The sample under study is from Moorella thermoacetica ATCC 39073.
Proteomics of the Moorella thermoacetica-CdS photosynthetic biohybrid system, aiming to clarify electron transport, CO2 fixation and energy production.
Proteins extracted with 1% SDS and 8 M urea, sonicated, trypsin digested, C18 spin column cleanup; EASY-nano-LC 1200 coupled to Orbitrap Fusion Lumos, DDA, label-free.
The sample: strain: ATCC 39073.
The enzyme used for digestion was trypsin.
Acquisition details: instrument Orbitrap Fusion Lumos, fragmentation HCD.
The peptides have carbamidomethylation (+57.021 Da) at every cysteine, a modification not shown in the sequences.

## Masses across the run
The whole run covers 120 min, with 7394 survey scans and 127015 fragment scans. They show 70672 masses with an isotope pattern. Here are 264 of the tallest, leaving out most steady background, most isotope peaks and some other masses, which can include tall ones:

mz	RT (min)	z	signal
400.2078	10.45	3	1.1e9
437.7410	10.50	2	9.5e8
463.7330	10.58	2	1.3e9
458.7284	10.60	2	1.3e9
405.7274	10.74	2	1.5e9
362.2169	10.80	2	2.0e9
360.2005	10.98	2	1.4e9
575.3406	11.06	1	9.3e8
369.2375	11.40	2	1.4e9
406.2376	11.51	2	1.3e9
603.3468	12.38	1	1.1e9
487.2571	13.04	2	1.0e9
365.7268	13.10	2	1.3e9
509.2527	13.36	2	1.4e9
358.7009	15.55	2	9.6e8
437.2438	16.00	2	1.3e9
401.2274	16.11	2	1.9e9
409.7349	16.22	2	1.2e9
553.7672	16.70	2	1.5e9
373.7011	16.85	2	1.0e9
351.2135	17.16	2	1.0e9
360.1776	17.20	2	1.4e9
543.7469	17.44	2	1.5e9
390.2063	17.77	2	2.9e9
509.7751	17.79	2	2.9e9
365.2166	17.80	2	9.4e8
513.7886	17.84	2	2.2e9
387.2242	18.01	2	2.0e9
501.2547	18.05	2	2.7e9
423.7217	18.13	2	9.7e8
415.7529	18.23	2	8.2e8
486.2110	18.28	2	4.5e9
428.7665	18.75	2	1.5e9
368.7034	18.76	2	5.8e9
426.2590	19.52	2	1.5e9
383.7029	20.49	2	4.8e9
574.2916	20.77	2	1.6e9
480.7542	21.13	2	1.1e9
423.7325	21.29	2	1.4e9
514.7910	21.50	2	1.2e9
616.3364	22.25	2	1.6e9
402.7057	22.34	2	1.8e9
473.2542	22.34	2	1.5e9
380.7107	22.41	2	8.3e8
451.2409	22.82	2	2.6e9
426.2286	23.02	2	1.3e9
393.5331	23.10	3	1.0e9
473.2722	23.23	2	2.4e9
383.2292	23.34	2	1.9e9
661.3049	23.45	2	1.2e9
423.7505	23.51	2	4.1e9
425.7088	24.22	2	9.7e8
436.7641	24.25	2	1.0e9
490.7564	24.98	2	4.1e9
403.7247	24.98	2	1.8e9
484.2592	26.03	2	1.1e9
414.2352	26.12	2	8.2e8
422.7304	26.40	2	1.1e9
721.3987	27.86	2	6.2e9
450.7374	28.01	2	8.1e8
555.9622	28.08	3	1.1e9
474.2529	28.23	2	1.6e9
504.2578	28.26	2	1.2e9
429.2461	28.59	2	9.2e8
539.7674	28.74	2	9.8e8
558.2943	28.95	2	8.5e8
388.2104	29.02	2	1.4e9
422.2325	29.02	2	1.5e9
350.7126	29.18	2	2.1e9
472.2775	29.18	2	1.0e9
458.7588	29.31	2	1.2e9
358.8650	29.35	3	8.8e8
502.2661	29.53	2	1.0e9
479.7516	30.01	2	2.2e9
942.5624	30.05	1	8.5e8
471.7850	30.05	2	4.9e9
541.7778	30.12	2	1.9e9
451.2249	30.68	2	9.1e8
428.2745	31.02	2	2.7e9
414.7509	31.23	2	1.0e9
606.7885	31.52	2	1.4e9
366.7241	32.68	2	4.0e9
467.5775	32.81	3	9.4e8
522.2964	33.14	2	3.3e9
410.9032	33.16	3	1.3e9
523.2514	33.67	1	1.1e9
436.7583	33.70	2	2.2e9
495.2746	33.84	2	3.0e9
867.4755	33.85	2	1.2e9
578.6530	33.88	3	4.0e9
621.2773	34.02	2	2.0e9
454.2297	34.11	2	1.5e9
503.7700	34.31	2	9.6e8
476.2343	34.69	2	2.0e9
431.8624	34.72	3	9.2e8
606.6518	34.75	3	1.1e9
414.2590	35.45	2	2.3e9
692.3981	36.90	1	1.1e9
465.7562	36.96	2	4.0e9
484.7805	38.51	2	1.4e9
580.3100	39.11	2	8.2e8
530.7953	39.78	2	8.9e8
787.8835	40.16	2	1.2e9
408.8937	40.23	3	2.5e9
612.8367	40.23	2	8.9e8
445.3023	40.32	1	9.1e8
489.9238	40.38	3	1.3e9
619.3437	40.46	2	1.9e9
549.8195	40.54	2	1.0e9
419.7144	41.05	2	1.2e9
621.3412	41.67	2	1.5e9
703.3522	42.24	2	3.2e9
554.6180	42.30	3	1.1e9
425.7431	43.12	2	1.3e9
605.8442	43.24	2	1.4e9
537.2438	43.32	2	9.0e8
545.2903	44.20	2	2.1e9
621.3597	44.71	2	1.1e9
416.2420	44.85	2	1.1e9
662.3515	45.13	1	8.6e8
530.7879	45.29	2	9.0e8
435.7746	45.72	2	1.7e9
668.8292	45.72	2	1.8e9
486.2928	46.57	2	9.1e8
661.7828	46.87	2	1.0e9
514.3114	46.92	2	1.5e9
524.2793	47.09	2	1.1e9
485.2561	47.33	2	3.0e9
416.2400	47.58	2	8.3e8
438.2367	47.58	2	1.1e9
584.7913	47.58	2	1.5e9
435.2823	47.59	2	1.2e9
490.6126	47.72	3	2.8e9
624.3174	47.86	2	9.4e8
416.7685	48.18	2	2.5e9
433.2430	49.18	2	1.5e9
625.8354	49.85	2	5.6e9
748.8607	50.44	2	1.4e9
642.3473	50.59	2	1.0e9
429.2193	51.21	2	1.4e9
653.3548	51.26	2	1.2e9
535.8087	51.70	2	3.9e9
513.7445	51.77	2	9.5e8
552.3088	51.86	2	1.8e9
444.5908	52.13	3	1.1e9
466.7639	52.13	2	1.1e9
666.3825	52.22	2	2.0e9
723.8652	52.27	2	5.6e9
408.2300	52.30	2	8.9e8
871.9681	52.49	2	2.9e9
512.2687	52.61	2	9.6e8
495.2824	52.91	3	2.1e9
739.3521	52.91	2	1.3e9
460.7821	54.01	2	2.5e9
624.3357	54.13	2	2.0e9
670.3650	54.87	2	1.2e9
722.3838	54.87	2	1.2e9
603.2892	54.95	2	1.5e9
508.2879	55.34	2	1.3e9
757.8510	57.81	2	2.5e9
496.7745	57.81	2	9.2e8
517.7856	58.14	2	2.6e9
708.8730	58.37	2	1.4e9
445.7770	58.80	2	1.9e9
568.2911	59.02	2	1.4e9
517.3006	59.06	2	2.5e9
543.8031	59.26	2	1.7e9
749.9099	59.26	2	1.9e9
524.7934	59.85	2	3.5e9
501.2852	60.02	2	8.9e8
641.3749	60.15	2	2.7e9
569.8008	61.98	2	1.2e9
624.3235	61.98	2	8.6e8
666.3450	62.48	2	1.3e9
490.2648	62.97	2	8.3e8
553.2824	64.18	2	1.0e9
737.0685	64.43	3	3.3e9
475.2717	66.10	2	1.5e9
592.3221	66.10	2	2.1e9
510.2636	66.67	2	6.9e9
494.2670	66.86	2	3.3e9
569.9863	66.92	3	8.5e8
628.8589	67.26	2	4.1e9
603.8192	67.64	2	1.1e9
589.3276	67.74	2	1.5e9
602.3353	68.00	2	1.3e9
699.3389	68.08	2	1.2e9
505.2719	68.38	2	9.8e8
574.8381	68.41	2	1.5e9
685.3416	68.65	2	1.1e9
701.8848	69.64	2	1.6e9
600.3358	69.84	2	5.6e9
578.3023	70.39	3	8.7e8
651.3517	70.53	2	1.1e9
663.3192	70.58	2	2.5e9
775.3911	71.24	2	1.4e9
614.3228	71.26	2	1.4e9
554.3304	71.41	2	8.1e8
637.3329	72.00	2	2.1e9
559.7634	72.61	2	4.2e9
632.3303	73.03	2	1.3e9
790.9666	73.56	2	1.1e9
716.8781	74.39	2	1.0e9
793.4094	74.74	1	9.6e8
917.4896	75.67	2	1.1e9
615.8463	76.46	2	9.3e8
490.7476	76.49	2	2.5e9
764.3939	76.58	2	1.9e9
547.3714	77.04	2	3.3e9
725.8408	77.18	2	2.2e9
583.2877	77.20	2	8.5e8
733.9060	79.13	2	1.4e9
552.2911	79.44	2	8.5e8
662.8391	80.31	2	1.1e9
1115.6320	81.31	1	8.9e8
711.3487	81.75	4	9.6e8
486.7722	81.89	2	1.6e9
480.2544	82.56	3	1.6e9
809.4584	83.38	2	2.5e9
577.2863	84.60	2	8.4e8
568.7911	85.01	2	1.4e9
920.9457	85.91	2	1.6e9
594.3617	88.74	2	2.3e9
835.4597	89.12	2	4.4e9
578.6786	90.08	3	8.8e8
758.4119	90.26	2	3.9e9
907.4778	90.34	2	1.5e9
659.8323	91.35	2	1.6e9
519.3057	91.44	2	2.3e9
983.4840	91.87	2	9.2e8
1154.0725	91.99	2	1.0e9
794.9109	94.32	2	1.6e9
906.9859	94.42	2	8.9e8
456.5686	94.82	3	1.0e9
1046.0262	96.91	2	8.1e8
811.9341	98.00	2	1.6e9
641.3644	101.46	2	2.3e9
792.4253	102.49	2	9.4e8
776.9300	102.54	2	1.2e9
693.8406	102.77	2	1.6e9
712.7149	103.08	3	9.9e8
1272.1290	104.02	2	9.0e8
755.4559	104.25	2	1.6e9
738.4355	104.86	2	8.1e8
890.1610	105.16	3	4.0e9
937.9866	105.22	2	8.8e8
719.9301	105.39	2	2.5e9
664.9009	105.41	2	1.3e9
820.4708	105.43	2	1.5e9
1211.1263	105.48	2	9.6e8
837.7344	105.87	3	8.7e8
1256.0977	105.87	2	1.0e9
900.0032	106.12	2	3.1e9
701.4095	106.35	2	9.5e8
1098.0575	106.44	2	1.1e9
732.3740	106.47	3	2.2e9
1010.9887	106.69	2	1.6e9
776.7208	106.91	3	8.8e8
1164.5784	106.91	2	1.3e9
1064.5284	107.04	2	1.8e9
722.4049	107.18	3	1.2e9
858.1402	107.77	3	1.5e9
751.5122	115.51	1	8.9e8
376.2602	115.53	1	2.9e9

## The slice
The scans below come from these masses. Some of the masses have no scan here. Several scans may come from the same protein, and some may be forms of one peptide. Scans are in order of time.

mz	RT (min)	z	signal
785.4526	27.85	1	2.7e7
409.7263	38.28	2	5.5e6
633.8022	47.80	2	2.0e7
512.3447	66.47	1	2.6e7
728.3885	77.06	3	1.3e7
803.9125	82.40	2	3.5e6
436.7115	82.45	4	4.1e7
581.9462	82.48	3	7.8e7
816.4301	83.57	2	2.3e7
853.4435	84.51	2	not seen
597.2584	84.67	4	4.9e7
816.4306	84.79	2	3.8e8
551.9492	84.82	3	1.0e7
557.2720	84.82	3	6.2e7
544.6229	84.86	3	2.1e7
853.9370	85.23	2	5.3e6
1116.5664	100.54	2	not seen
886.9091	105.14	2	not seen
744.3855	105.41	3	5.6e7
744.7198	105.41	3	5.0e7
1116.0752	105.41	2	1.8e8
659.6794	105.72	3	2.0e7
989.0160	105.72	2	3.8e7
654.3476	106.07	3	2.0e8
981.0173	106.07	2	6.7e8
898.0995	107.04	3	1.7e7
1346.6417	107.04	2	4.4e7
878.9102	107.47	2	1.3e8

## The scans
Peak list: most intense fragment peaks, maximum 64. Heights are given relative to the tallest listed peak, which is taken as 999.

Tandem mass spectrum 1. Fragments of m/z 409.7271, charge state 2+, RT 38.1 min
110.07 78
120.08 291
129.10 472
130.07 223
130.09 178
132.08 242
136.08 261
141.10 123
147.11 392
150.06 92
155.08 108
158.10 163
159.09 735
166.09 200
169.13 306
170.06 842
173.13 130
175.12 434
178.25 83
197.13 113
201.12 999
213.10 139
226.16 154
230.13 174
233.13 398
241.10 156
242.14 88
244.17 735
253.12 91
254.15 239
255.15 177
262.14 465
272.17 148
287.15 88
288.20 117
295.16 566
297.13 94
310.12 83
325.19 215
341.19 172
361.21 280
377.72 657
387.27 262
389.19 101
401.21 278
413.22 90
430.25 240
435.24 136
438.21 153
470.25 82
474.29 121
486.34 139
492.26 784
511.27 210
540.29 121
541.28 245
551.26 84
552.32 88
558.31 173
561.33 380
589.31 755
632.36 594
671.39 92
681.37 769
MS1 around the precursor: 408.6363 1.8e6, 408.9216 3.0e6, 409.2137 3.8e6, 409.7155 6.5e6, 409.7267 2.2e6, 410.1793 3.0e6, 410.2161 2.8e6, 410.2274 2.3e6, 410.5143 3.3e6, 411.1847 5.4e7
What each peak is: 129.10: y1-H2O; 130.09: y1-NH3; 147.11: y1; 159.09: imm. W; 230.13: a2; 262.14: y2; 361.21: y3; 401.21: precursor-NH3++; 474.29: y4; 561.33: y5; 632.36: y6
Suggested sequence: WASLVDK
Confidence: 90%

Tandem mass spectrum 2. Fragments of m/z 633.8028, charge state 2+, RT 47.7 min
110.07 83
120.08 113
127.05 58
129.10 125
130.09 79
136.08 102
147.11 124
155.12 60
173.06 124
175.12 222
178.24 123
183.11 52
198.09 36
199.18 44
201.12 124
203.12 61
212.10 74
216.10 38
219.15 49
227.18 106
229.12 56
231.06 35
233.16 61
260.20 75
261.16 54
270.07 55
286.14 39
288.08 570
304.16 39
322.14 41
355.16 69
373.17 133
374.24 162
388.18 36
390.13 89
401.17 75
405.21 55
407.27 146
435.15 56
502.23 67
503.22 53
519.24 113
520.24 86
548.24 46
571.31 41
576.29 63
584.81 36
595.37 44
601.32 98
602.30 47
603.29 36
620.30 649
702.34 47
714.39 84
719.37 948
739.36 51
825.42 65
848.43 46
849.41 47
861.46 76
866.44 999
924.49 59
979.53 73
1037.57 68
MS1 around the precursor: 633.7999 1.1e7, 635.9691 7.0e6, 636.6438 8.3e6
What each peak is: 120.08: imm. F; 173.06: b2; 175.12: y1; 183.11: internal VT-H2O; 198.09: internal TN-H2O; 201.12: internal VT; 216.10: internal TN; 229.12: internal DL; 231.06: internal DD; 233.16: internal LF-CO; 261.16: internal LF; 270.07: b3-H2O; 288.08: b3; 304.16: y2; 373.17: a4; 388.18: y3-NH3; 401.17: b4; 405.21: y3; 502.23: y4-NH3; 520.24: a5; 548.24: b5; 602.30: y5-H2O; 620.30: y5; 702.34: y6-NH3; 719.37: y6; 848.43: y7-H2O; 849.41: y7-NH3; 866.44: y7; 979.53: y8
Suggested sequence: GDDLFVTNTER
Confidence: 99%

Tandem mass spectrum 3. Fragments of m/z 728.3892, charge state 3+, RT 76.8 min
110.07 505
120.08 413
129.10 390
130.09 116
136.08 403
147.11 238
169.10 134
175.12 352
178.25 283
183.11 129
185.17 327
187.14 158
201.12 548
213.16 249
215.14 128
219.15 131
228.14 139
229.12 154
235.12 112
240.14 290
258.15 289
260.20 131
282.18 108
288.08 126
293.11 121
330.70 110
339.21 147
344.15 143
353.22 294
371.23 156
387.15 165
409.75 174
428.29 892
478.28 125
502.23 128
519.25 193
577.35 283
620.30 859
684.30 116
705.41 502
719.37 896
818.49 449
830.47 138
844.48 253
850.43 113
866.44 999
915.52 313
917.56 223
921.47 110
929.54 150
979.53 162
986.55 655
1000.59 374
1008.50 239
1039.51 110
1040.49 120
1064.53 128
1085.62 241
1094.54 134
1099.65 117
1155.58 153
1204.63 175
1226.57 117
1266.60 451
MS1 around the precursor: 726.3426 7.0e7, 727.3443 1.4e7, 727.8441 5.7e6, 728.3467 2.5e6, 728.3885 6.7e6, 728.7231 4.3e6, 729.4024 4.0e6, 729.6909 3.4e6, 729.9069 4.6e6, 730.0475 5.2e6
Against scan 2, this peptide measures about 916.55 Da heavier. Recurring here: that scan's y1, y5, y6, y7 and y8. Moved by the same mass: scan 2's b3 to 1204.63 (b11 here).
What each peak is: 110.07: imm. H; 120.08: imm. F; 175.12: y1; 183.11: internal VT-H2O; 185.17: internal LV-CO; 201.12: internal VT; 213.16: internal LV; 228.14: internal VQ; 229.12: internal DL; 288.08: internal GDD; 344.15: internal DDL; 387.15: internal VGDD; 409.75: b7++; 478.28: b4; 502.23: y4-NH3; 519.25: y4; 577.35: b5; 620.30: y5; 705.41: b6; 719.37: y6; 818.49: b7; 866.44: y7; 917.56: b8; 979.53: y8; 1094.54: y9; 1204.63: b11; 1266.60: y11
Suggested sequence: LGHK[Acetyl]VQLVGDDLFVTNTER
Confidence: 90%

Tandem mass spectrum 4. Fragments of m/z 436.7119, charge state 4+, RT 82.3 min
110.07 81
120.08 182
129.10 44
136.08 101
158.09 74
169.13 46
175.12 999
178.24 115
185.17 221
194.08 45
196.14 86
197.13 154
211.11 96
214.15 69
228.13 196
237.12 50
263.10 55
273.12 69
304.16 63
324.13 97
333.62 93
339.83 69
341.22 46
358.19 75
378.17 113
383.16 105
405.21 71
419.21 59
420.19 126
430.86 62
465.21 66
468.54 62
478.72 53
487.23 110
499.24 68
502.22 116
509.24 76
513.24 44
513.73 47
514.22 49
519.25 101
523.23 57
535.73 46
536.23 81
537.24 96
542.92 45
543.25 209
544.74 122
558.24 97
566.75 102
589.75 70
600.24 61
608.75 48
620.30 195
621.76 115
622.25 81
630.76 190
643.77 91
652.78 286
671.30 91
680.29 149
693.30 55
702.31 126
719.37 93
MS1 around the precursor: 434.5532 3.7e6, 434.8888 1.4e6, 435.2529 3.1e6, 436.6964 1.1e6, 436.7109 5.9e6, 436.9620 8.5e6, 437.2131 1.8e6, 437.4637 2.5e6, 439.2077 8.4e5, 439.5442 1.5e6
Compared with scan 2, this peptide measures about 477.23 Da heavier. Shared peaks include that scan's y1, y2, y3, y5 and y6.
What each peak is: 120.08: imm. F; 158.09: y1-NH3; 175.12: y1; 211.11: b2-NH3; 228.13: b2; 304.16: y2; 341.22: b3; 405.21: y3; 502.22: y4-NH3; 519.25: y4; 558.24: y9-NH3++; 566.75: y9++; 620.30: y5; 643.77: y11-H2O++; 652.78: y11++; 693.30: y12-H2O++; 702.31: y12++; 719.37: y6
Suggested sequence: VQLVGDDLFVTNTER with a calcium ion in place of two protons (+37.947 Da); the site is not settled
Confidence: 90%

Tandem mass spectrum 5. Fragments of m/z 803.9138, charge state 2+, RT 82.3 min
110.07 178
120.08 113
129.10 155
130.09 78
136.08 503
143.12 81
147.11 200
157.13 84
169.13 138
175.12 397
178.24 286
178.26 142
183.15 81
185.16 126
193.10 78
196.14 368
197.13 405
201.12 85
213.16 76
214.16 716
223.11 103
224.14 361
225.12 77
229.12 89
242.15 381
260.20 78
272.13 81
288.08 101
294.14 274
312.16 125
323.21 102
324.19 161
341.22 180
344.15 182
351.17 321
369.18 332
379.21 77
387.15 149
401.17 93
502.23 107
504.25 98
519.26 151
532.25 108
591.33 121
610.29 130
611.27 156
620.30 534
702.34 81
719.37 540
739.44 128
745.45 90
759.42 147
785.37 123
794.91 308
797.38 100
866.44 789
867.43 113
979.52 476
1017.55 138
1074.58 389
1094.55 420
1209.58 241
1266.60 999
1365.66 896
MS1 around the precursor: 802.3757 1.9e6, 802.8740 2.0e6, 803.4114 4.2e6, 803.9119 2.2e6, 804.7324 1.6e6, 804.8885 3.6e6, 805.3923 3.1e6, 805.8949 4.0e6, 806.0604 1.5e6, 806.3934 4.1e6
Compared with scan 2, this peptide measures about 340.22 Da heavier. Recurring here: that scan's y1, y5, y6, y7 and y8.
What each peak is: 120.08: imm. F; 175.12: y1; 185.16: internal LV-CO; 201.12: internal VT; 213.16: internal LV; 214.16: a2; 224.14: b2-H2O; 225.12: b2-NH3; 229.12: internal DL; 242.15: b2; 272.13: internal VGD; 288.08: internal GDD; 323.21: b3-H2O; 324.19: b3-NH3; 341.22: b3; 344.15: internal DDL; 387.15: internal VGDD; 401.17: internal GDDL; 502.23: y4-NH3; 519.26: y4; 610.29: b6-H2O; 611.27: b6-NH3; 620.30: y5; 702.34: y6-NH3; 719.37: y6; 794.91: precursor-H2O++; 866.44: y7; 979.52: y8; 1094.55: y9; 1209.58: y10; 1266.60: y11; 1365.66: y12
Suggested sequence: QLVGDDLFVTNTER
Confidence: 90%

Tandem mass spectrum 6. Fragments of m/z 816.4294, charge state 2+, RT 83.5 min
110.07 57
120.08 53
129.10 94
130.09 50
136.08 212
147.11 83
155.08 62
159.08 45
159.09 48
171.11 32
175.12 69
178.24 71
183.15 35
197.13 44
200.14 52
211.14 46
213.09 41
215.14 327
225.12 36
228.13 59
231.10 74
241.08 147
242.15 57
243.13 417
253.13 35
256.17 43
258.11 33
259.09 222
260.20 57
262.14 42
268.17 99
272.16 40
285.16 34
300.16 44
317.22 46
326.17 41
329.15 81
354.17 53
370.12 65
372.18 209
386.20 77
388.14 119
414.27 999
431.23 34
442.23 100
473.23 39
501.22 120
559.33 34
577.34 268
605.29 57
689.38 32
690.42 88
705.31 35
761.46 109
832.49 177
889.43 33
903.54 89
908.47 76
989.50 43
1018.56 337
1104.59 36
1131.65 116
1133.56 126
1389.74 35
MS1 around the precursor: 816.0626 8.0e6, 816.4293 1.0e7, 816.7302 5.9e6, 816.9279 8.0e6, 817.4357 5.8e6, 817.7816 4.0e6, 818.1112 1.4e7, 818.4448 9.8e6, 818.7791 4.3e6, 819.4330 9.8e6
What each peak is: 129.10: y1-H2O; 130.09: y1-NH3; 136.08: imm. Y; 147.11: y1; 155.08: internal PG; 171.11: internal GL; 215.14: a2; 225.12: b2-H2O; 231.10: internal EE-CO; 241.08: internal EE-H2O; 243.13: b2; 256.17: internal AAL; 258.11: internal DAA; 259.09: internal EE; 260.20: y2; 268.17: internal PGL; 300.16: internal LDA; 317.22: y3; 329.15: internal DAAA; 354.17: b3-H2O; 370.12: internal EEE-H2O; 372.18: b3; 388.14: internal EEE; 414.27: y4; 431.23: internal LYPG; 473.23: a4; 501.22: b4; 577.34: y5; 690.42: y6; 761.46: y7; 832.49: y8; 903.54: y9; 1018.56: y10; 1131.65: y11; 1389.74: y13
Suggested sequence: IEEELDAAALYPGLK
Confidence: 99%

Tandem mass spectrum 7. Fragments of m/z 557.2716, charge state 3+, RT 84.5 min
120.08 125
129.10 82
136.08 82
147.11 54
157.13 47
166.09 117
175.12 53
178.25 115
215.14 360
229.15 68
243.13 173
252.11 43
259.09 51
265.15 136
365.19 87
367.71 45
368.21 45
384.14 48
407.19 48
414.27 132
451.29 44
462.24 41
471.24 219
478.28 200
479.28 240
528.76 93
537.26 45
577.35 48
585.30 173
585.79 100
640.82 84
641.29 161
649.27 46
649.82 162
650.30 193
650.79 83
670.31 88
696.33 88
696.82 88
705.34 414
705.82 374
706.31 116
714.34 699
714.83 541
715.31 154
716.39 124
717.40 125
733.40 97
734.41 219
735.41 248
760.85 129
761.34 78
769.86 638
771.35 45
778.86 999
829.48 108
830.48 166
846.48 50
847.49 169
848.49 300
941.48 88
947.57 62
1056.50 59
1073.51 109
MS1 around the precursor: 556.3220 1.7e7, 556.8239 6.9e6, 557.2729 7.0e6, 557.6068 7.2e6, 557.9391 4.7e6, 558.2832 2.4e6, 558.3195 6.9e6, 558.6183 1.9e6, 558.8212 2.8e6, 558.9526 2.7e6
What each peak is: -
Suggested sequence: unassigned

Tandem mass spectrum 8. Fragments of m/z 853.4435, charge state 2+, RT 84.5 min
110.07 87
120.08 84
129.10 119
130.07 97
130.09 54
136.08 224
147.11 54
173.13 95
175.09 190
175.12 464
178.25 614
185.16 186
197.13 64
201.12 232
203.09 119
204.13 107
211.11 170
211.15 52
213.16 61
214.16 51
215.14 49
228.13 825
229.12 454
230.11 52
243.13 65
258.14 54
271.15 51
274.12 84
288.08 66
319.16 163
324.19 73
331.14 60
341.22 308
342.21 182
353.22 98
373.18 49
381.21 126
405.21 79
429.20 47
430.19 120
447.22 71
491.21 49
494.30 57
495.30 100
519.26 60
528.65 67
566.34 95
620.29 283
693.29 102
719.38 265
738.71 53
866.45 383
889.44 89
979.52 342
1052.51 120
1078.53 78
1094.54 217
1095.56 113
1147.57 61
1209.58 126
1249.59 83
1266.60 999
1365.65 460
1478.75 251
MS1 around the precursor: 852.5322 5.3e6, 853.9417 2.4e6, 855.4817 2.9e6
Compared with scan 4, the neutral mass is about 37.95 Da lighter. Recurring here: scan 4's b2, b3, y1, y3, y5 and y6.
What each peak is: 120.08: imm. F; 173.13: internal VT-CO; 175.12: y1; 185.16: internal LV-CO; 201.12: internal VT; 211.11: b2-NH3; 213.16: internal LV; 228.13: b2; 229.12: internal DL; 288.08: internal GDD; 324.19: b3-NH3; 341.22: b3; 405.21: y3; 491.21: internal DDLF; 620.29: y5; 719.38: y6; 866.45: y7; 979.52: y8; 1094.54: y9; 1209.58: y10; 1249.59: y11-NH3; 1266.60: y11; 1365.65: y12; 1478.75: y13
Suggested sequence: VQLVGDDLFVTNTER
Confidence: 99%

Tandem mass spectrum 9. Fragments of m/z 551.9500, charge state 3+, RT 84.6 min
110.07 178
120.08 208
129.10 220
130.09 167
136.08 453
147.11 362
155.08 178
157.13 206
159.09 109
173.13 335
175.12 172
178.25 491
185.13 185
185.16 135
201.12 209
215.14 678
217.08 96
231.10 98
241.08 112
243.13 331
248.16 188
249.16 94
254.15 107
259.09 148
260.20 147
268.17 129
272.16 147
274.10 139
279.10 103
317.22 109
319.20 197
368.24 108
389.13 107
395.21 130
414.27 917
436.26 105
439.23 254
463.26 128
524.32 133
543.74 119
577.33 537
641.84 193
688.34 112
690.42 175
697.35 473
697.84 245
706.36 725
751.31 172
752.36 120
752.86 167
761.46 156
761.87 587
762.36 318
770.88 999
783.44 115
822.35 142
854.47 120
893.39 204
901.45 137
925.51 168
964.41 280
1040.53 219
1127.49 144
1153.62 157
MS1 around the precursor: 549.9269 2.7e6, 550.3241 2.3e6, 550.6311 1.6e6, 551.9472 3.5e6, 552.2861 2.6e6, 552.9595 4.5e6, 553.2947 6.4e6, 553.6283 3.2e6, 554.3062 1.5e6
Relative to scan 6, the neutral mass is about 21.98 Da heavier. Recurring here: that scan's b2, y1, y2, y3, y4, y5, y6 and y7. Shifted by that mass: that scan's y10 to 1040.53, y11 to 1153.62.
What each peak is: 129.10: y1-H2O; 130.09: y1-NH3; 136.08: imm. Y; 147.11: y1; 155.08: internal PG; 157.13: internal AL-CO; 185.13: internal AL; 215.14: a2; 231.10: internal EE-CO; 241.08: internal EE-H2O; 243.13: b2; 259.09: internal EE; 260.20: y2; 268.17: internal PGL; 317.22: y3; 414.27: y4; 577.33: y5; 641.84: y12++; 690.42: y6; 697.35: y13-H2O++; 697.84: y13-NH3++; 706.36: y13++; 751.31: b6; 761.46: y7; 761.87: y14-H2O++; 762.36: y14-NH3++; 770.88: y14++; 822.35: b7; 893.39: b8; 964.41: b9; 1040.53: y10; 1153.62: y11
Suggested sequence: IEEELDAAALYPGLK with a sodium ion in place of a proton (+21.982 Da); the site is not settled
Confidence: 90%

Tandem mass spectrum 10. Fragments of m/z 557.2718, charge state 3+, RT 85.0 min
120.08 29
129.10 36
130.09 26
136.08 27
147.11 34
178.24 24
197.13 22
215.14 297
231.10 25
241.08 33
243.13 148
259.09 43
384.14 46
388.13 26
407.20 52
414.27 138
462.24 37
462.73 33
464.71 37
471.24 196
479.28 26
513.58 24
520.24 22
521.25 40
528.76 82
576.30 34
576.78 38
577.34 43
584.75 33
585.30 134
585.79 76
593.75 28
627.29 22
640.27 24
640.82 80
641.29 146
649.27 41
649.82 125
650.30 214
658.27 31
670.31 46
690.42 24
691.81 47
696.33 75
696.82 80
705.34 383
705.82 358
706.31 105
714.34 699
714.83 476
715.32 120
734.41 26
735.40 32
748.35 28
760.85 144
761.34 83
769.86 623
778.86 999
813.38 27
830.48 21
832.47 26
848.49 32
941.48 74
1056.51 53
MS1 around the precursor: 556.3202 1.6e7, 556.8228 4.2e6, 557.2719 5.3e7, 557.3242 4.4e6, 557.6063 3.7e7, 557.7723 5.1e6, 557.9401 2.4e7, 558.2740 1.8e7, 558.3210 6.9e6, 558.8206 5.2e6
What each peak is: -
Suggested sequence: no reliable match

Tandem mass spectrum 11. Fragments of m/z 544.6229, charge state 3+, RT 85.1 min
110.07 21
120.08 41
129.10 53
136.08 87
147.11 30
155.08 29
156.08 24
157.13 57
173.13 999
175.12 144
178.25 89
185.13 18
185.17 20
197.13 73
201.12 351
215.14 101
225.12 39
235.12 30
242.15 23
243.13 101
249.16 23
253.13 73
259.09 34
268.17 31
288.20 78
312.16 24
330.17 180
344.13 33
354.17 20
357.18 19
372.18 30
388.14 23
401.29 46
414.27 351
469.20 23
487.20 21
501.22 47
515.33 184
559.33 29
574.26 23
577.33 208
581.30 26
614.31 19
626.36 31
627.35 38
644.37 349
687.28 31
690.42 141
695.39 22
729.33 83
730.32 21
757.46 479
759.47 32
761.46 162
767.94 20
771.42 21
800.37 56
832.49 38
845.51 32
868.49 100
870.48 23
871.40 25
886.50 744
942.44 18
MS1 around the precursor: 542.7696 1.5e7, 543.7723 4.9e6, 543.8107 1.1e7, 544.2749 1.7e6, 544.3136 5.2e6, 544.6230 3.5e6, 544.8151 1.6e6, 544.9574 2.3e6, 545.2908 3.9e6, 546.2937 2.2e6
The same neutral mass as scan 6, at another charge, but 2 min later. The peaks in common include scan 6's b3, b4, y1, y4, y5, y6, y7 and y8.
What each peak is: 129.10: y1-H2O; 136.08: imm. Y; 147.11: y1; 215.14: a2; 225.12: b2-H2O; 243.13: b2; 268.17: internal PGL; 354.17: b3-H2O; 372.18: b3; 388.14: internal EEE; 414.27: y4; 487.20: internal EELD; 501.22: b4; 577.33: y5; 614.31: b5; 690.42: y6; 729.33: b6; 761.46: y7; 800.37: b7; 832.49: y8; 871.40: b8; 886.50: y9-NH3; 942.44: b9
Suggested sequence: IEEELDAAALYPGLK
Confidence: 99%
Probably mixed in: SLELENLLR (2+), giving 175.12: y1; 201.12: b2; 288.20: y2; 330.17: b3; 401.29: y3; 515.33: y4; 644.37: y5; 757.46: y6

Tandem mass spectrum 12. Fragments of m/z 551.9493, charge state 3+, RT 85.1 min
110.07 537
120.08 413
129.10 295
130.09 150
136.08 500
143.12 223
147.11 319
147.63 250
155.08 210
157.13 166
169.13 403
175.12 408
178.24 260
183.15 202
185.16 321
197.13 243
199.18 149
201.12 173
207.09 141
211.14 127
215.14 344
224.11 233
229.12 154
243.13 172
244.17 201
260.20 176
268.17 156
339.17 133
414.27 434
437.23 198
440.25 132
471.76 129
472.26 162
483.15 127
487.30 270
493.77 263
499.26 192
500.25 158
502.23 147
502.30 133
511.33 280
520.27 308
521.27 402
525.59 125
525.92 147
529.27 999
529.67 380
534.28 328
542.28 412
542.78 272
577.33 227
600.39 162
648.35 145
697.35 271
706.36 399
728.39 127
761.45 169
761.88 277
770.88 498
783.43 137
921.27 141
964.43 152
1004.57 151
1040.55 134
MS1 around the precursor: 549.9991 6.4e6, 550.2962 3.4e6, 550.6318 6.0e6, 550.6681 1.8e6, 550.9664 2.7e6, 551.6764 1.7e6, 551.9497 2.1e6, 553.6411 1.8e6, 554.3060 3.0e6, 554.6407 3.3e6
The same precursor as scan 9. The peaks in common include scan 9's y1, y2, y4, y5, y7, y10, y13++ and y14++.
What each peak is: 129.10: y1-H2O; 130.09: y1-NH3; 136.08: imm. Y; 147.11: y1; 215.14: a2; 243.13: b2; 260.20: y2; 268.17: internal PGL; 414.27: y4; 577.33: y5; 697.35: y13-H2O++; 706.36: y13++; 761.45: y7; 761.88: y14-H2O++; 770.88: y14++; 964.43: b9; 1040.55: y10
Suggested sequence: IEEELDAAALYPGLK with a sodium ion in place of a proton (+21.982 Da) (unlocalised)
Confidence: 90%

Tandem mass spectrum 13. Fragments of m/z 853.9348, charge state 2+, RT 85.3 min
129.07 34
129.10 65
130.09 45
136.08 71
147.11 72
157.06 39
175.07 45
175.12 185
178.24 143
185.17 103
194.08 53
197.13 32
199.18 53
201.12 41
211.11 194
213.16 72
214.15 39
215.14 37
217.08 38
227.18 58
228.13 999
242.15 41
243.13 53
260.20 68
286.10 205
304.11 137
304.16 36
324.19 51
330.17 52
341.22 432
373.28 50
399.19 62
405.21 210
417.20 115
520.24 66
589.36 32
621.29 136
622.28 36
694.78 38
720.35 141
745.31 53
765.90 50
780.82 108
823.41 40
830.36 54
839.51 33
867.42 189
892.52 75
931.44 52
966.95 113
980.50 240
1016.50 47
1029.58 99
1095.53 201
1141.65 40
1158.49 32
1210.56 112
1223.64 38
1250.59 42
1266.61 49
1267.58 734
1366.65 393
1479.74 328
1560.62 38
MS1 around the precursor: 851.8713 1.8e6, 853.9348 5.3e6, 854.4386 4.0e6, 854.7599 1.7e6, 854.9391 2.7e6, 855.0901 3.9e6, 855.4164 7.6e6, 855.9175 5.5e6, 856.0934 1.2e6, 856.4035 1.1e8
Relative to scan 8, this peptide measures about 0.98 Da heavier. Recurring here: scan 8's b2, b3, y1 and y3. Moved by the same mass: that scan's y5 to 621.29, y6 to 720.35, y7 to 867.42, y8 to 980.50, y9 to 1095.53.
What each peak is: 175.12: y1; 185.17: internal LV-CO; 201.12: internal VT; 211.11: b2-NH3; 213.16: internal LV; 214.15: internal QL-CO; 217.08: internal TN[Deamidated]; 228.13: b2; 242.15: internal QL; 304.16: y2; 324.19: b3-NH3; 341.22: b3; 405.21: y3; 417.20: internal VTN[Deamidated]T; 520.24: y4; 621.29: y5; 720.35: y6; 867.42: y7; 980.50: y8; 1095.53: y9; 1210.56: y10; 1267.58: y11; 1366.65: y12; 1479.74: y13
Suggested sequence: VQLVGDDLFVTN[Deamidated]TER
Confidence: 99%

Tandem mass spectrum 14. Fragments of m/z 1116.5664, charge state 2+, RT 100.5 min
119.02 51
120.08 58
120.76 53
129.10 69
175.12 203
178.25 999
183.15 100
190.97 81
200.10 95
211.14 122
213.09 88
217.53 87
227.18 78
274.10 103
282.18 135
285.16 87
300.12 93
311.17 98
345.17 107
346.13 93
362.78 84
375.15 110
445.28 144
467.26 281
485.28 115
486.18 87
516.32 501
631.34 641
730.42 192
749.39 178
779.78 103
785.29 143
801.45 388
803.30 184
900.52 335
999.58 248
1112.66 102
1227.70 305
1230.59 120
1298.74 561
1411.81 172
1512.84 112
What each peak is: 129.10: y1-H2O; 274.10: b3; 346.13: internal TED; 375.15: b4; 445.28: y4; 486.18: b5-H2O; 516.32: y5; 631.34: y6; 730.42: y7; 801.45: y8; 803.30: b8-H2O; 900.52: y9; 999.58: y10; 1112.66: y11; 1227.70: y12; 1298.74: y13; 1411.81: y14
Suggested sequence: SGETEDTTIADIVVAVN[Deamidated]AGQIK
Confidence: 99%

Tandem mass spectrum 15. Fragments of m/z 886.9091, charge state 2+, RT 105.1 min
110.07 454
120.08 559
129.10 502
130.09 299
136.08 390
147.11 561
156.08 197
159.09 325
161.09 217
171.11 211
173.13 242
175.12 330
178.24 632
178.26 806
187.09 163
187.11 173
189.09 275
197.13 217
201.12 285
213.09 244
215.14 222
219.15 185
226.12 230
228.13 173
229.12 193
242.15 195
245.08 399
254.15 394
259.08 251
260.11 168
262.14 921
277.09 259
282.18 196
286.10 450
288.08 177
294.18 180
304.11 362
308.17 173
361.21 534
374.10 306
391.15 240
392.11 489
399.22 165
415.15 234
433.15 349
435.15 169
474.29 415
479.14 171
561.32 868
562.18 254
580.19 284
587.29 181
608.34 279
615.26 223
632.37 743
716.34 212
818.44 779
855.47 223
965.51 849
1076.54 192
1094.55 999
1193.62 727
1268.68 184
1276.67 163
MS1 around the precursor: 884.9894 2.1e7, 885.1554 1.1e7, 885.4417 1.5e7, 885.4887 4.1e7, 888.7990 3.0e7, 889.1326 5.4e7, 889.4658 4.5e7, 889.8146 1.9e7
Relative to scan 1, this peptide measures about 954.36 Da heavier. Shared peaks include scan 1's y1, y2, y3, y4, y5 and y6.
What each peak is: 120.08: imm. F; 129.10: y1-H2O; 130.09: y1-NH3; 147.11: y1; 159.09: imm. W; 161.09: a2; 173.13: internal SL-CO; 189.09: b2; 201.12: internal SL; 229.12: internal VE; 245.08: internal DE; 259.08: internal EM[Oxidation]-H2O; 262.14: y2; 277.09: internal EM[Oxidation]; 286.10: b3-H2O; 304.11: b3; 361.21: y3; 374.10: internal DEM[Oxidation]-H2O; 392.11: internal DEM[Oxidation]; 415.15: b4-H2O; 433.15: b4; 474.29: y4; 561.32: y5; 562.18: b5-H2O; 580.19: b5; 615.26: b6-CH4SO; 632.37: y6; 818.44: y7; 965.51: y8; 1076.54: y9-H2O; 1094.55: y9; 1193.62: y10
Suggested sequence: TSDEM[Oxidation]VEFWASLVDK
Confidence: 99%

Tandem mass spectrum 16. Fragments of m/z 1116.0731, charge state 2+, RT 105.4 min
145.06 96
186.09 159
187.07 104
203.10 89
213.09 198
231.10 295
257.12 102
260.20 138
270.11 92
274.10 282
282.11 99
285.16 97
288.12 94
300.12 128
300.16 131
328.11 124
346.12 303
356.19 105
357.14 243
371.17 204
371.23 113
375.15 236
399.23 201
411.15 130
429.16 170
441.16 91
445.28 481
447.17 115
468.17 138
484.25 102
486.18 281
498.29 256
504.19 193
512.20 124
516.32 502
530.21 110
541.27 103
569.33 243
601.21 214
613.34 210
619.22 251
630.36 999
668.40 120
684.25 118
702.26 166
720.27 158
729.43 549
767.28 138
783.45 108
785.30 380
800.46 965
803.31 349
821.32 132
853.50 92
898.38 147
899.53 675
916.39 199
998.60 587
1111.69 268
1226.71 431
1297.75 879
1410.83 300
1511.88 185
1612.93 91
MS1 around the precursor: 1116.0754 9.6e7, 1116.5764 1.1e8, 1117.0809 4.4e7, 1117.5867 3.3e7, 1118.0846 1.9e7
Against scan 14, this peptide measures about 0.99 Da lighter. Shared peaks include scan 14's b3, b4, y4 and y5. Moved by the same mass: scan 14's y6 to 630.36, y7 to 729.43, y8 to 800.46, y9 to 899.53, y10 to 998.60.
What each peak is: 145.06: b2; 186.09: internal NA; 187.07: internal GE; 203.10: internal TT; 213.09: internal ET-H2O; 231.10: internal ET; 257.12: internal AGQ; 260.20: y2; 270.11: internal GET-H2O; 274.10: b3; 285.16: internal AVN; 288.12: internal GET; 300.16: internal IAD; 328.11: internal TED-H2O; 346.12: internal TED; 356.19: internal AVNA; 357.14: b4-H2O; 371.17: internal NAGQ; 371.23: y3-NH3; 375.15: b4; 399.23: internal ADIV; 445.28: y4; 447.17: internal TEDT; 486.18: b5-H2O; 504.19: b5; 516.32: y5; 601.21: b6-H2O; 613.34: y6-NH3; 619.22: b6; 630.36: y6; 702.26: b7-H2O; 720.27: b7; 729.43: y7; 800.46: y8; 803.31: b8-H2O; 821.32: b8; 899.53: y9; 916.39: b9-H2O; 998.60: y10; 1111.69: y11; 1226.71: y12; 1297.75: y13; 1410.83: y14; 1511.88: y15; 1612.93: y16
Suggested sequence: SGETEDTTIADIVVAVNAGQIK
Confidence: 99%

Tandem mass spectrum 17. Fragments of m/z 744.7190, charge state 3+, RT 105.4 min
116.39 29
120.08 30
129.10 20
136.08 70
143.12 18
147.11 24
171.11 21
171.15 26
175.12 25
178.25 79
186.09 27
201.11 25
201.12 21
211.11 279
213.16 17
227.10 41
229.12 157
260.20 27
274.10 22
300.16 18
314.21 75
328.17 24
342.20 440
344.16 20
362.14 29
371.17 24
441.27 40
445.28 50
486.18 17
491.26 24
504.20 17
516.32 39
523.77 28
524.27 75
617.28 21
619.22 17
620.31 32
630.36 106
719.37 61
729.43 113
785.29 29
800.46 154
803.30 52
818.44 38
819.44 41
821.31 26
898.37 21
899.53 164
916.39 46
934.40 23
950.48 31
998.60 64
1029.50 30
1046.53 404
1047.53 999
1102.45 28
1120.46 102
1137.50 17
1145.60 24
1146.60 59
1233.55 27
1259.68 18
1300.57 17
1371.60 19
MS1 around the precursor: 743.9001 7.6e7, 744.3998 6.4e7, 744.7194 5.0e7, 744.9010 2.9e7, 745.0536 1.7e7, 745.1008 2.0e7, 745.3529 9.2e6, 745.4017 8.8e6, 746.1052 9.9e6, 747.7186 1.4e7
What each peak is: 129.10: y1-H2O; 147.11: y1; 260.20: y2; 274.10: b3; 300.16: internal IAD; 371.17: internal NAGQ; 445.28: y4; 486.18: b5-H2O; 504.20: b5; 516.32: y5; 619.22: b6; 630.36: y6; 729.43: y7; 800.46: y8; 821.31: b8; 899.53: y9; 916.39: b9-H2O; 934.40: b9; 998.60: y10; 1102.45: b11-H2O; 1120.46: b11; 1233.55: b12
Suggested sequence: SGETEDTTIADIVVAVNAGQIK at M+1
Confidence: 99%

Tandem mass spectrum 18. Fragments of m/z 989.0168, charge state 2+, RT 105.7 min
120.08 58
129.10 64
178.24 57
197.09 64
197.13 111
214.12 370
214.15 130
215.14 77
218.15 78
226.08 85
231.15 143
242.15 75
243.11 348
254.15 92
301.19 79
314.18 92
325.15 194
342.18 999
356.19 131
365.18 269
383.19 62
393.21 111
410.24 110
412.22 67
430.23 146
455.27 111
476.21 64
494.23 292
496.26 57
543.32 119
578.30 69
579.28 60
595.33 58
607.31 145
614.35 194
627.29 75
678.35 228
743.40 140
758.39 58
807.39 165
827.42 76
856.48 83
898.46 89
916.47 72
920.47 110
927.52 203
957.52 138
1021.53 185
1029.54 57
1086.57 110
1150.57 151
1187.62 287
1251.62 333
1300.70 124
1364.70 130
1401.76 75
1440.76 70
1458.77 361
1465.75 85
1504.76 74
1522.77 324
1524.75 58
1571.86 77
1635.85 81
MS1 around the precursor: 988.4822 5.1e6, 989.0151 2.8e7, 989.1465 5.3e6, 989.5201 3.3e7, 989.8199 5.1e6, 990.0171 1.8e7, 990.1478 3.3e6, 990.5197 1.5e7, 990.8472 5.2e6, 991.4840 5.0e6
What each peak is: 129.10: y1-H2O; 197.09: b2-NH3; 197.13: internal TL-H2O; 214.12: b2; 214.15: internal QI-CO; 215.14: internal TL; 218.15: y2; 242.15: internal QI; 243.11: internal NQ; 301.19: y3-CH4SO; 314.18: a3; 325.15: b3-NH3; 342.18: b3; 356.19: internal NQI; 365.18: y3; 430.23: y4-CH4SO; 455.27: b4; 476.21: y4-H2O; 494.23: y4; 543.32: y5-CH4SO; 595.33: b6-H2O; 607.31: y5; 614.35: y6-CH4SO; 678.35: y6; 743.40: y7-CH4SO; 807.39: y7; 856.48: y8-CH4SO; 920.47: y8; 957.52: y9-CH4SO; 1021.53: y9; 1086.57: y10-CH4SO; 1150.57: y10; 1187.62: y11-CH4SO; 1251.62: y11; 1300.70: y12-CH4SO; 1364.70: y12; 1401.76: y13-CH4SO; 1458.77: y14-CH4SO; 1465.75: y13; 1504.76: y14-H2O; 1522.77: y14; 1571.86: y15-CH4SO; 1635.85: y15
Suggested sequence: VNQIGTLTETLEAIEM[Oxidation]AK
Confidence: 99%

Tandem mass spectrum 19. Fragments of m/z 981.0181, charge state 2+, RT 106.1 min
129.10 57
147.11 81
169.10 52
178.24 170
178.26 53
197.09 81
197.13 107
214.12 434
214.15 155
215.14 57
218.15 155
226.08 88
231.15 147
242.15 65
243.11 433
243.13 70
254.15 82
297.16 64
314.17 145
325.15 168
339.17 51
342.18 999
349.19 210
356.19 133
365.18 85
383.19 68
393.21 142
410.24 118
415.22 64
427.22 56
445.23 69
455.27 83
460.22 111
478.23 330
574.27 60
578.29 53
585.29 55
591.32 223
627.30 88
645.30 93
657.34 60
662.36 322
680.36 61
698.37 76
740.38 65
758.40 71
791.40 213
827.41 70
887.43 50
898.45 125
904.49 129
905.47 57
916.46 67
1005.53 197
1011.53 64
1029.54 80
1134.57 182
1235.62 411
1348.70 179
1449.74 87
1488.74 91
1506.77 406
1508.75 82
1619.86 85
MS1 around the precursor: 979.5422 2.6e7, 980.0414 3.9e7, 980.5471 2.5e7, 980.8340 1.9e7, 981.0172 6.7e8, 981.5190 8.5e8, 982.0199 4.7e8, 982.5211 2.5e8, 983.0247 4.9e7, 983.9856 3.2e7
Against scan 18, the neutral mass is about 16.00 Da lighter. Recurring here: scan 18's b2, b3, b4 and y2. Shifted by that mass: that scan's y3 to 349.19, y4 to 478.23, y5 to 591.32, y6 to 662.36, y7 to 791.40.
What each peak is: 129.10: y1-H2O; 147.11: y1; 197.09: b2-NH3; 197.13: internal TL-H2O; 214.12: b2; 214.15: internal QI-CO; 215.14: internal TL; 218.15: y2; 242.15: internal QI; 243.11: internal NQ; 243.13: internal LE; 325.15: b3-NH3; 342.18: b3; 349.19: y3; 356.19: internal NQI; 415.22: internal TLEA; 455.27: b4; 460.22: y4-H2O; 478.23: y4; 591.32: y5; 662.36: y6; 791.40: y7; 904.49: y8; 1005.53: y9; 1134.57: y10; 1235.62: y11; 1348.70: y12; 1506.77: y14; 1619.86: y15
Suggested sequence: VNQIGTLTETLEAIEMAK
Confidence: 99%

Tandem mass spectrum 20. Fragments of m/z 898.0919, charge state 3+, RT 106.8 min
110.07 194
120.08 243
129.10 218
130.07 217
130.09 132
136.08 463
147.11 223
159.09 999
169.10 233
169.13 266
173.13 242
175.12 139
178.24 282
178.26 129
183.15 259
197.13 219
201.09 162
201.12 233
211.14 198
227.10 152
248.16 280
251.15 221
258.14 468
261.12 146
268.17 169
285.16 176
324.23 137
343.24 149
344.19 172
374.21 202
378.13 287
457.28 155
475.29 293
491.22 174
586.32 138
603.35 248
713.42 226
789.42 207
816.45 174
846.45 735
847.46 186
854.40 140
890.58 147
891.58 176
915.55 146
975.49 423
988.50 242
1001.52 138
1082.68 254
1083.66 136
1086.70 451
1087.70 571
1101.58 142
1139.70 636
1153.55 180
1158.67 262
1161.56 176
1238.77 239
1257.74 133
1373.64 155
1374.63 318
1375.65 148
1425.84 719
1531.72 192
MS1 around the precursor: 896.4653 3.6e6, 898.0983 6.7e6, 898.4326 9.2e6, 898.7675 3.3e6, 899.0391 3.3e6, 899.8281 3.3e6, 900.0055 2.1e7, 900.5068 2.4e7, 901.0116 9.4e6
What each peak is: 129.10: y1-H2O; 130.09: y1-NH3; 136.08: imm. Y; 147.11: y1; 159.09: imm. W; 248.16: y2; 261.12: b2; 324.23: internal PII; 343.24: y3-H2O; 374.21: b3; 457.28: y4-H2O; 475.29: y4; 586.32: y5-NH3; 603.35: y5; 789.42: y6; 816.45: b7; 846.45: y7; 975.49: y8; 988.50: b9; 1101.58: b10; 1161.56: y9; 1531.72: b14
Suggested sequence: YPIISIEDGLAEDDWEGWQNLTK
Confidence: 90%
Probably mixed in: SLGIPAVSGVTNLLDLVK (2+), giving 201.12: b2; 258.14: b3; 915.55: y8; 1158.67: y11; 1257.74: y12

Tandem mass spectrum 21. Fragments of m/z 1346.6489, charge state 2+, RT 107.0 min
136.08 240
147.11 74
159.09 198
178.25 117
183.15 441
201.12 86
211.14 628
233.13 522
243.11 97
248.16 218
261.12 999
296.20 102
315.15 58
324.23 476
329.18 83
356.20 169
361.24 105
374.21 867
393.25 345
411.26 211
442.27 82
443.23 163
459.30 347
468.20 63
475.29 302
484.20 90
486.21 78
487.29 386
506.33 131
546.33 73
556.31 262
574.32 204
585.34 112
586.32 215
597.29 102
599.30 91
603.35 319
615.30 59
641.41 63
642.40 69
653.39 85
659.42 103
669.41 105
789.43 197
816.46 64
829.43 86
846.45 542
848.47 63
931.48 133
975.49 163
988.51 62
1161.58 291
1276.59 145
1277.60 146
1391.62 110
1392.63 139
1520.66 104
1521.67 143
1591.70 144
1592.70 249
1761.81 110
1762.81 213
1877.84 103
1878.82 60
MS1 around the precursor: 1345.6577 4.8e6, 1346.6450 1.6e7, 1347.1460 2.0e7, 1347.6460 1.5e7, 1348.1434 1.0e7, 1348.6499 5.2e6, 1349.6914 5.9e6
Same neutral mass as scan 20, in a different charge state and at about the same time. Shared peaks include that scan's y1, y2, y4, y5, y6, y7, y8 and y9.
What each peak is: 136.08: imm. Y; 147.11: y1; 159.09: imm. W; 183.15: internal PI-CO; 201.12: internal IS; 211.14: internal PI; 233.13: a2; 243.11: internal QN; 248.16: y2; 261.12: b2; 315.15: internal WQ; 324.23: internal PII; 329.18: internal NLT; 356.20: b3-H2O; 361.24: y3; 374.21: b3; 411.26: internal PIIS; 459.30: a4; 475.29: y4; 486.21: internal GWQN; 487.29: b4; 546.33: a5; 556.31: b5-H2O; 574.32: b5; 585.34: y5-H2O; 586.32: y5-NH3; 603.35: y5; 653.39: internal PIISIE; 669.41: b6-H2O; 789.43: y6; 816.46: b7; 829.43: y7-NH3; 846.45: y7; 931.48: b8; 975.49: y8; 988.51: b9; 1161.58: y9; 1276.59: y10; 1277.60: y10 M+1; 1391.62: y11; 1392.63: y11 M+1; 1520.66: y12; 1521.67: y12 M+1; 1591.70: y13; 1592.70: y13 M+1; 1761.81: y15; 1762.81: y15 M+1
Suggested sequence: YPIISIEDGLAEDDWEGWQNLTK
Confidence: 99%

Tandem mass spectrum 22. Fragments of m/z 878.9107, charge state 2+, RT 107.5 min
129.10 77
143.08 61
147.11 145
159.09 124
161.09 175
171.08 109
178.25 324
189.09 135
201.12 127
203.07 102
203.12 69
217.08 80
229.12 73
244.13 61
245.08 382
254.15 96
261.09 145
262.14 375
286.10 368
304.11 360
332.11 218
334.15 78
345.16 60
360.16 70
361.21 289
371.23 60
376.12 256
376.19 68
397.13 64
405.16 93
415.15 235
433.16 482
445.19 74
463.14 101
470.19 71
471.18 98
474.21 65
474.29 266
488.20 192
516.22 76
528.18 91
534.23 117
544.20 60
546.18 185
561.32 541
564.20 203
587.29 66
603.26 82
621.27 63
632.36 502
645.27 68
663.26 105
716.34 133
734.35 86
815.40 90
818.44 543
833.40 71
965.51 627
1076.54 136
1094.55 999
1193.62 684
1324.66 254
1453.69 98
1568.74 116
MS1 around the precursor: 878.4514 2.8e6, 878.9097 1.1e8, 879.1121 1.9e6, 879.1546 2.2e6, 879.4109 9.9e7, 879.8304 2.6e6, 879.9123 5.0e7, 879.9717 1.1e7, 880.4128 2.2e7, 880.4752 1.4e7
Against scan 15, the neutral mass is about 16.00 Da lighter. Recurring here: scan 15's y3, y4, y5, y6, y7, y8, y9 and y10. Shifted by that mass: that scan's b5 to 564.20.
What each peak is: 129.10: y1-H2O; 147.11: y1; 159.09: imm. W; 161.09: a2; 171.08: b2-H2O; 189.09: b2; 201.12: internal SL; 203.07: internal SD; 217.08: internal DE-CO; 229.12: internal VE; 244.13: y2-H2O; 245.08: internal DE; 261.09: internal EM; 262.14: y2; 286.10: b3-H2O; 304.11: b3; 332.11: internal SDE; 334.15: internal FW; 345.16: internal WAS; 360.16: internal EMV; 361.21: y3; 371.23: internal ASLV; 376.12: internal DEM; 376.19: internal VEF; 405.16: a4; 415.15: b4-H2O; 433.16: b4; 474.29: y4; 534.23: internal EFWA; 546.18: b5-H2O; 561.32: y5; 564.20: b5; 632.36: y6; 663.26: b6; 818.44: y7; 965.51: y8; 1076.54: y9-H2O; 1094.55: y9; 1193.62: y10; 1324.66: y11; 1568.74: y13
Suggested sequence: TSDEMVEFWASLVDK
Confidence: 99%

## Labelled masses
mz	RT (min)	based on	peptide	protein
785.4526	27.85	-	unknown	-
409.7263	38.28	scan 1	WASLVDK	eno
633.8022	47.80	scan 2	GDDLFVTNTER	eno
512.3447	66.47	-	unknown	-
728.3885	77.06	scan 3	LGHK[Acetyl]VQLVGDDLFVTNTER	eno
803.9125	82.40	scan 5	QLVGDDLFVTNTER	eno
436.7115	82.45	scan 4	VQLVGDDLFVTNTER plus a calcium ion in place of two protons (+37.947 Da), site not determined	eno
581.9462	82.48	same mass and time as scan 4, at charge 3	VQLVGDDLFVTNTER with a calcium ion in place of two protons (+37.947 Da) (unlocalised)	eno
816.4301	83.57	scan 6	IEEELDAAALYPGLK	eno
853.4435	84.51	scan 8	VQLVGDDLFVTNTER	eno
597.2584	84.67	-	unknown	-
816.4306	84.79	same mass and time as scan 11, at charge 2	IEEELDAAALYPGLK	eno
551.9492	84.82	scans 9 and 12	IEEELDAAALYPGLK and a sodium ion in place of a proton (+21.982 Da), position not fixed by the fragments	eno
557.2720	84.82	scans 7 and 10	unknown	-
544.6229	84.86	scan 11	IEEELDAAALYPGLK	eno
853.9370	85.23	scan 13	VQLVGDDLFVTN[Deamidated]TER	eno
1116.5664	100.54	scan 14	SGETEDTTIADIVVAVN[Deamidated]AGQIK	eno
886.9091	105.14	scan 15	TSDEM[Oxidation]VEFWASLVDK	eno
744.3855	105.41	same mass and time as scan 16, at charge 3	SGETEDTTIADIVVAVNAGQIK	eno
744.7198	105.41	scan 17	SGETEDTTIADIVVAVNAGQIK at M+1	eno
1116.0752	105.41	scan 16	SGETEDTTIADIVVAVNAGQIK	eno
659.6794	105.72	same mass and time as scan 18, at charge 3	VNQIGTLTETLEAIEM[Oxidation]AK	eno
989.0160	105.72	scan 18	VNQIGTLTETLEAIEM[Oxidation]AK	eno
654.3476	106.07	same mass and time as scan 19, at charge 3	VNQIGTLTETLEAIEMAK	eno
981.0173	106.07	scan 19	VNQIGTLTETLEAIEMAK	eno
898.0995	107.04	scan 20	YPIISIEDGLAEDDWEGWQNLTK	eno
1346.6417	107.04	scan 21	YPIISIEDGLAEDDWEGWQNLTK	eno
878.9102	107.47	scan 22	TSDEMVEFWASLVDK	eno

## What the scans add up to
- Scans 1, 2, 3, 4, 5, 6, 8, 9, 11, 12, 13, 14, 15, 16, 17, 18, 19, 20, 21 and 22: 10 peptides of Enolase (eno, Q2RLT8). These scans cover residues 264-301, 303-321, 338-355, 367-388 and 407-421 of its 428 residues.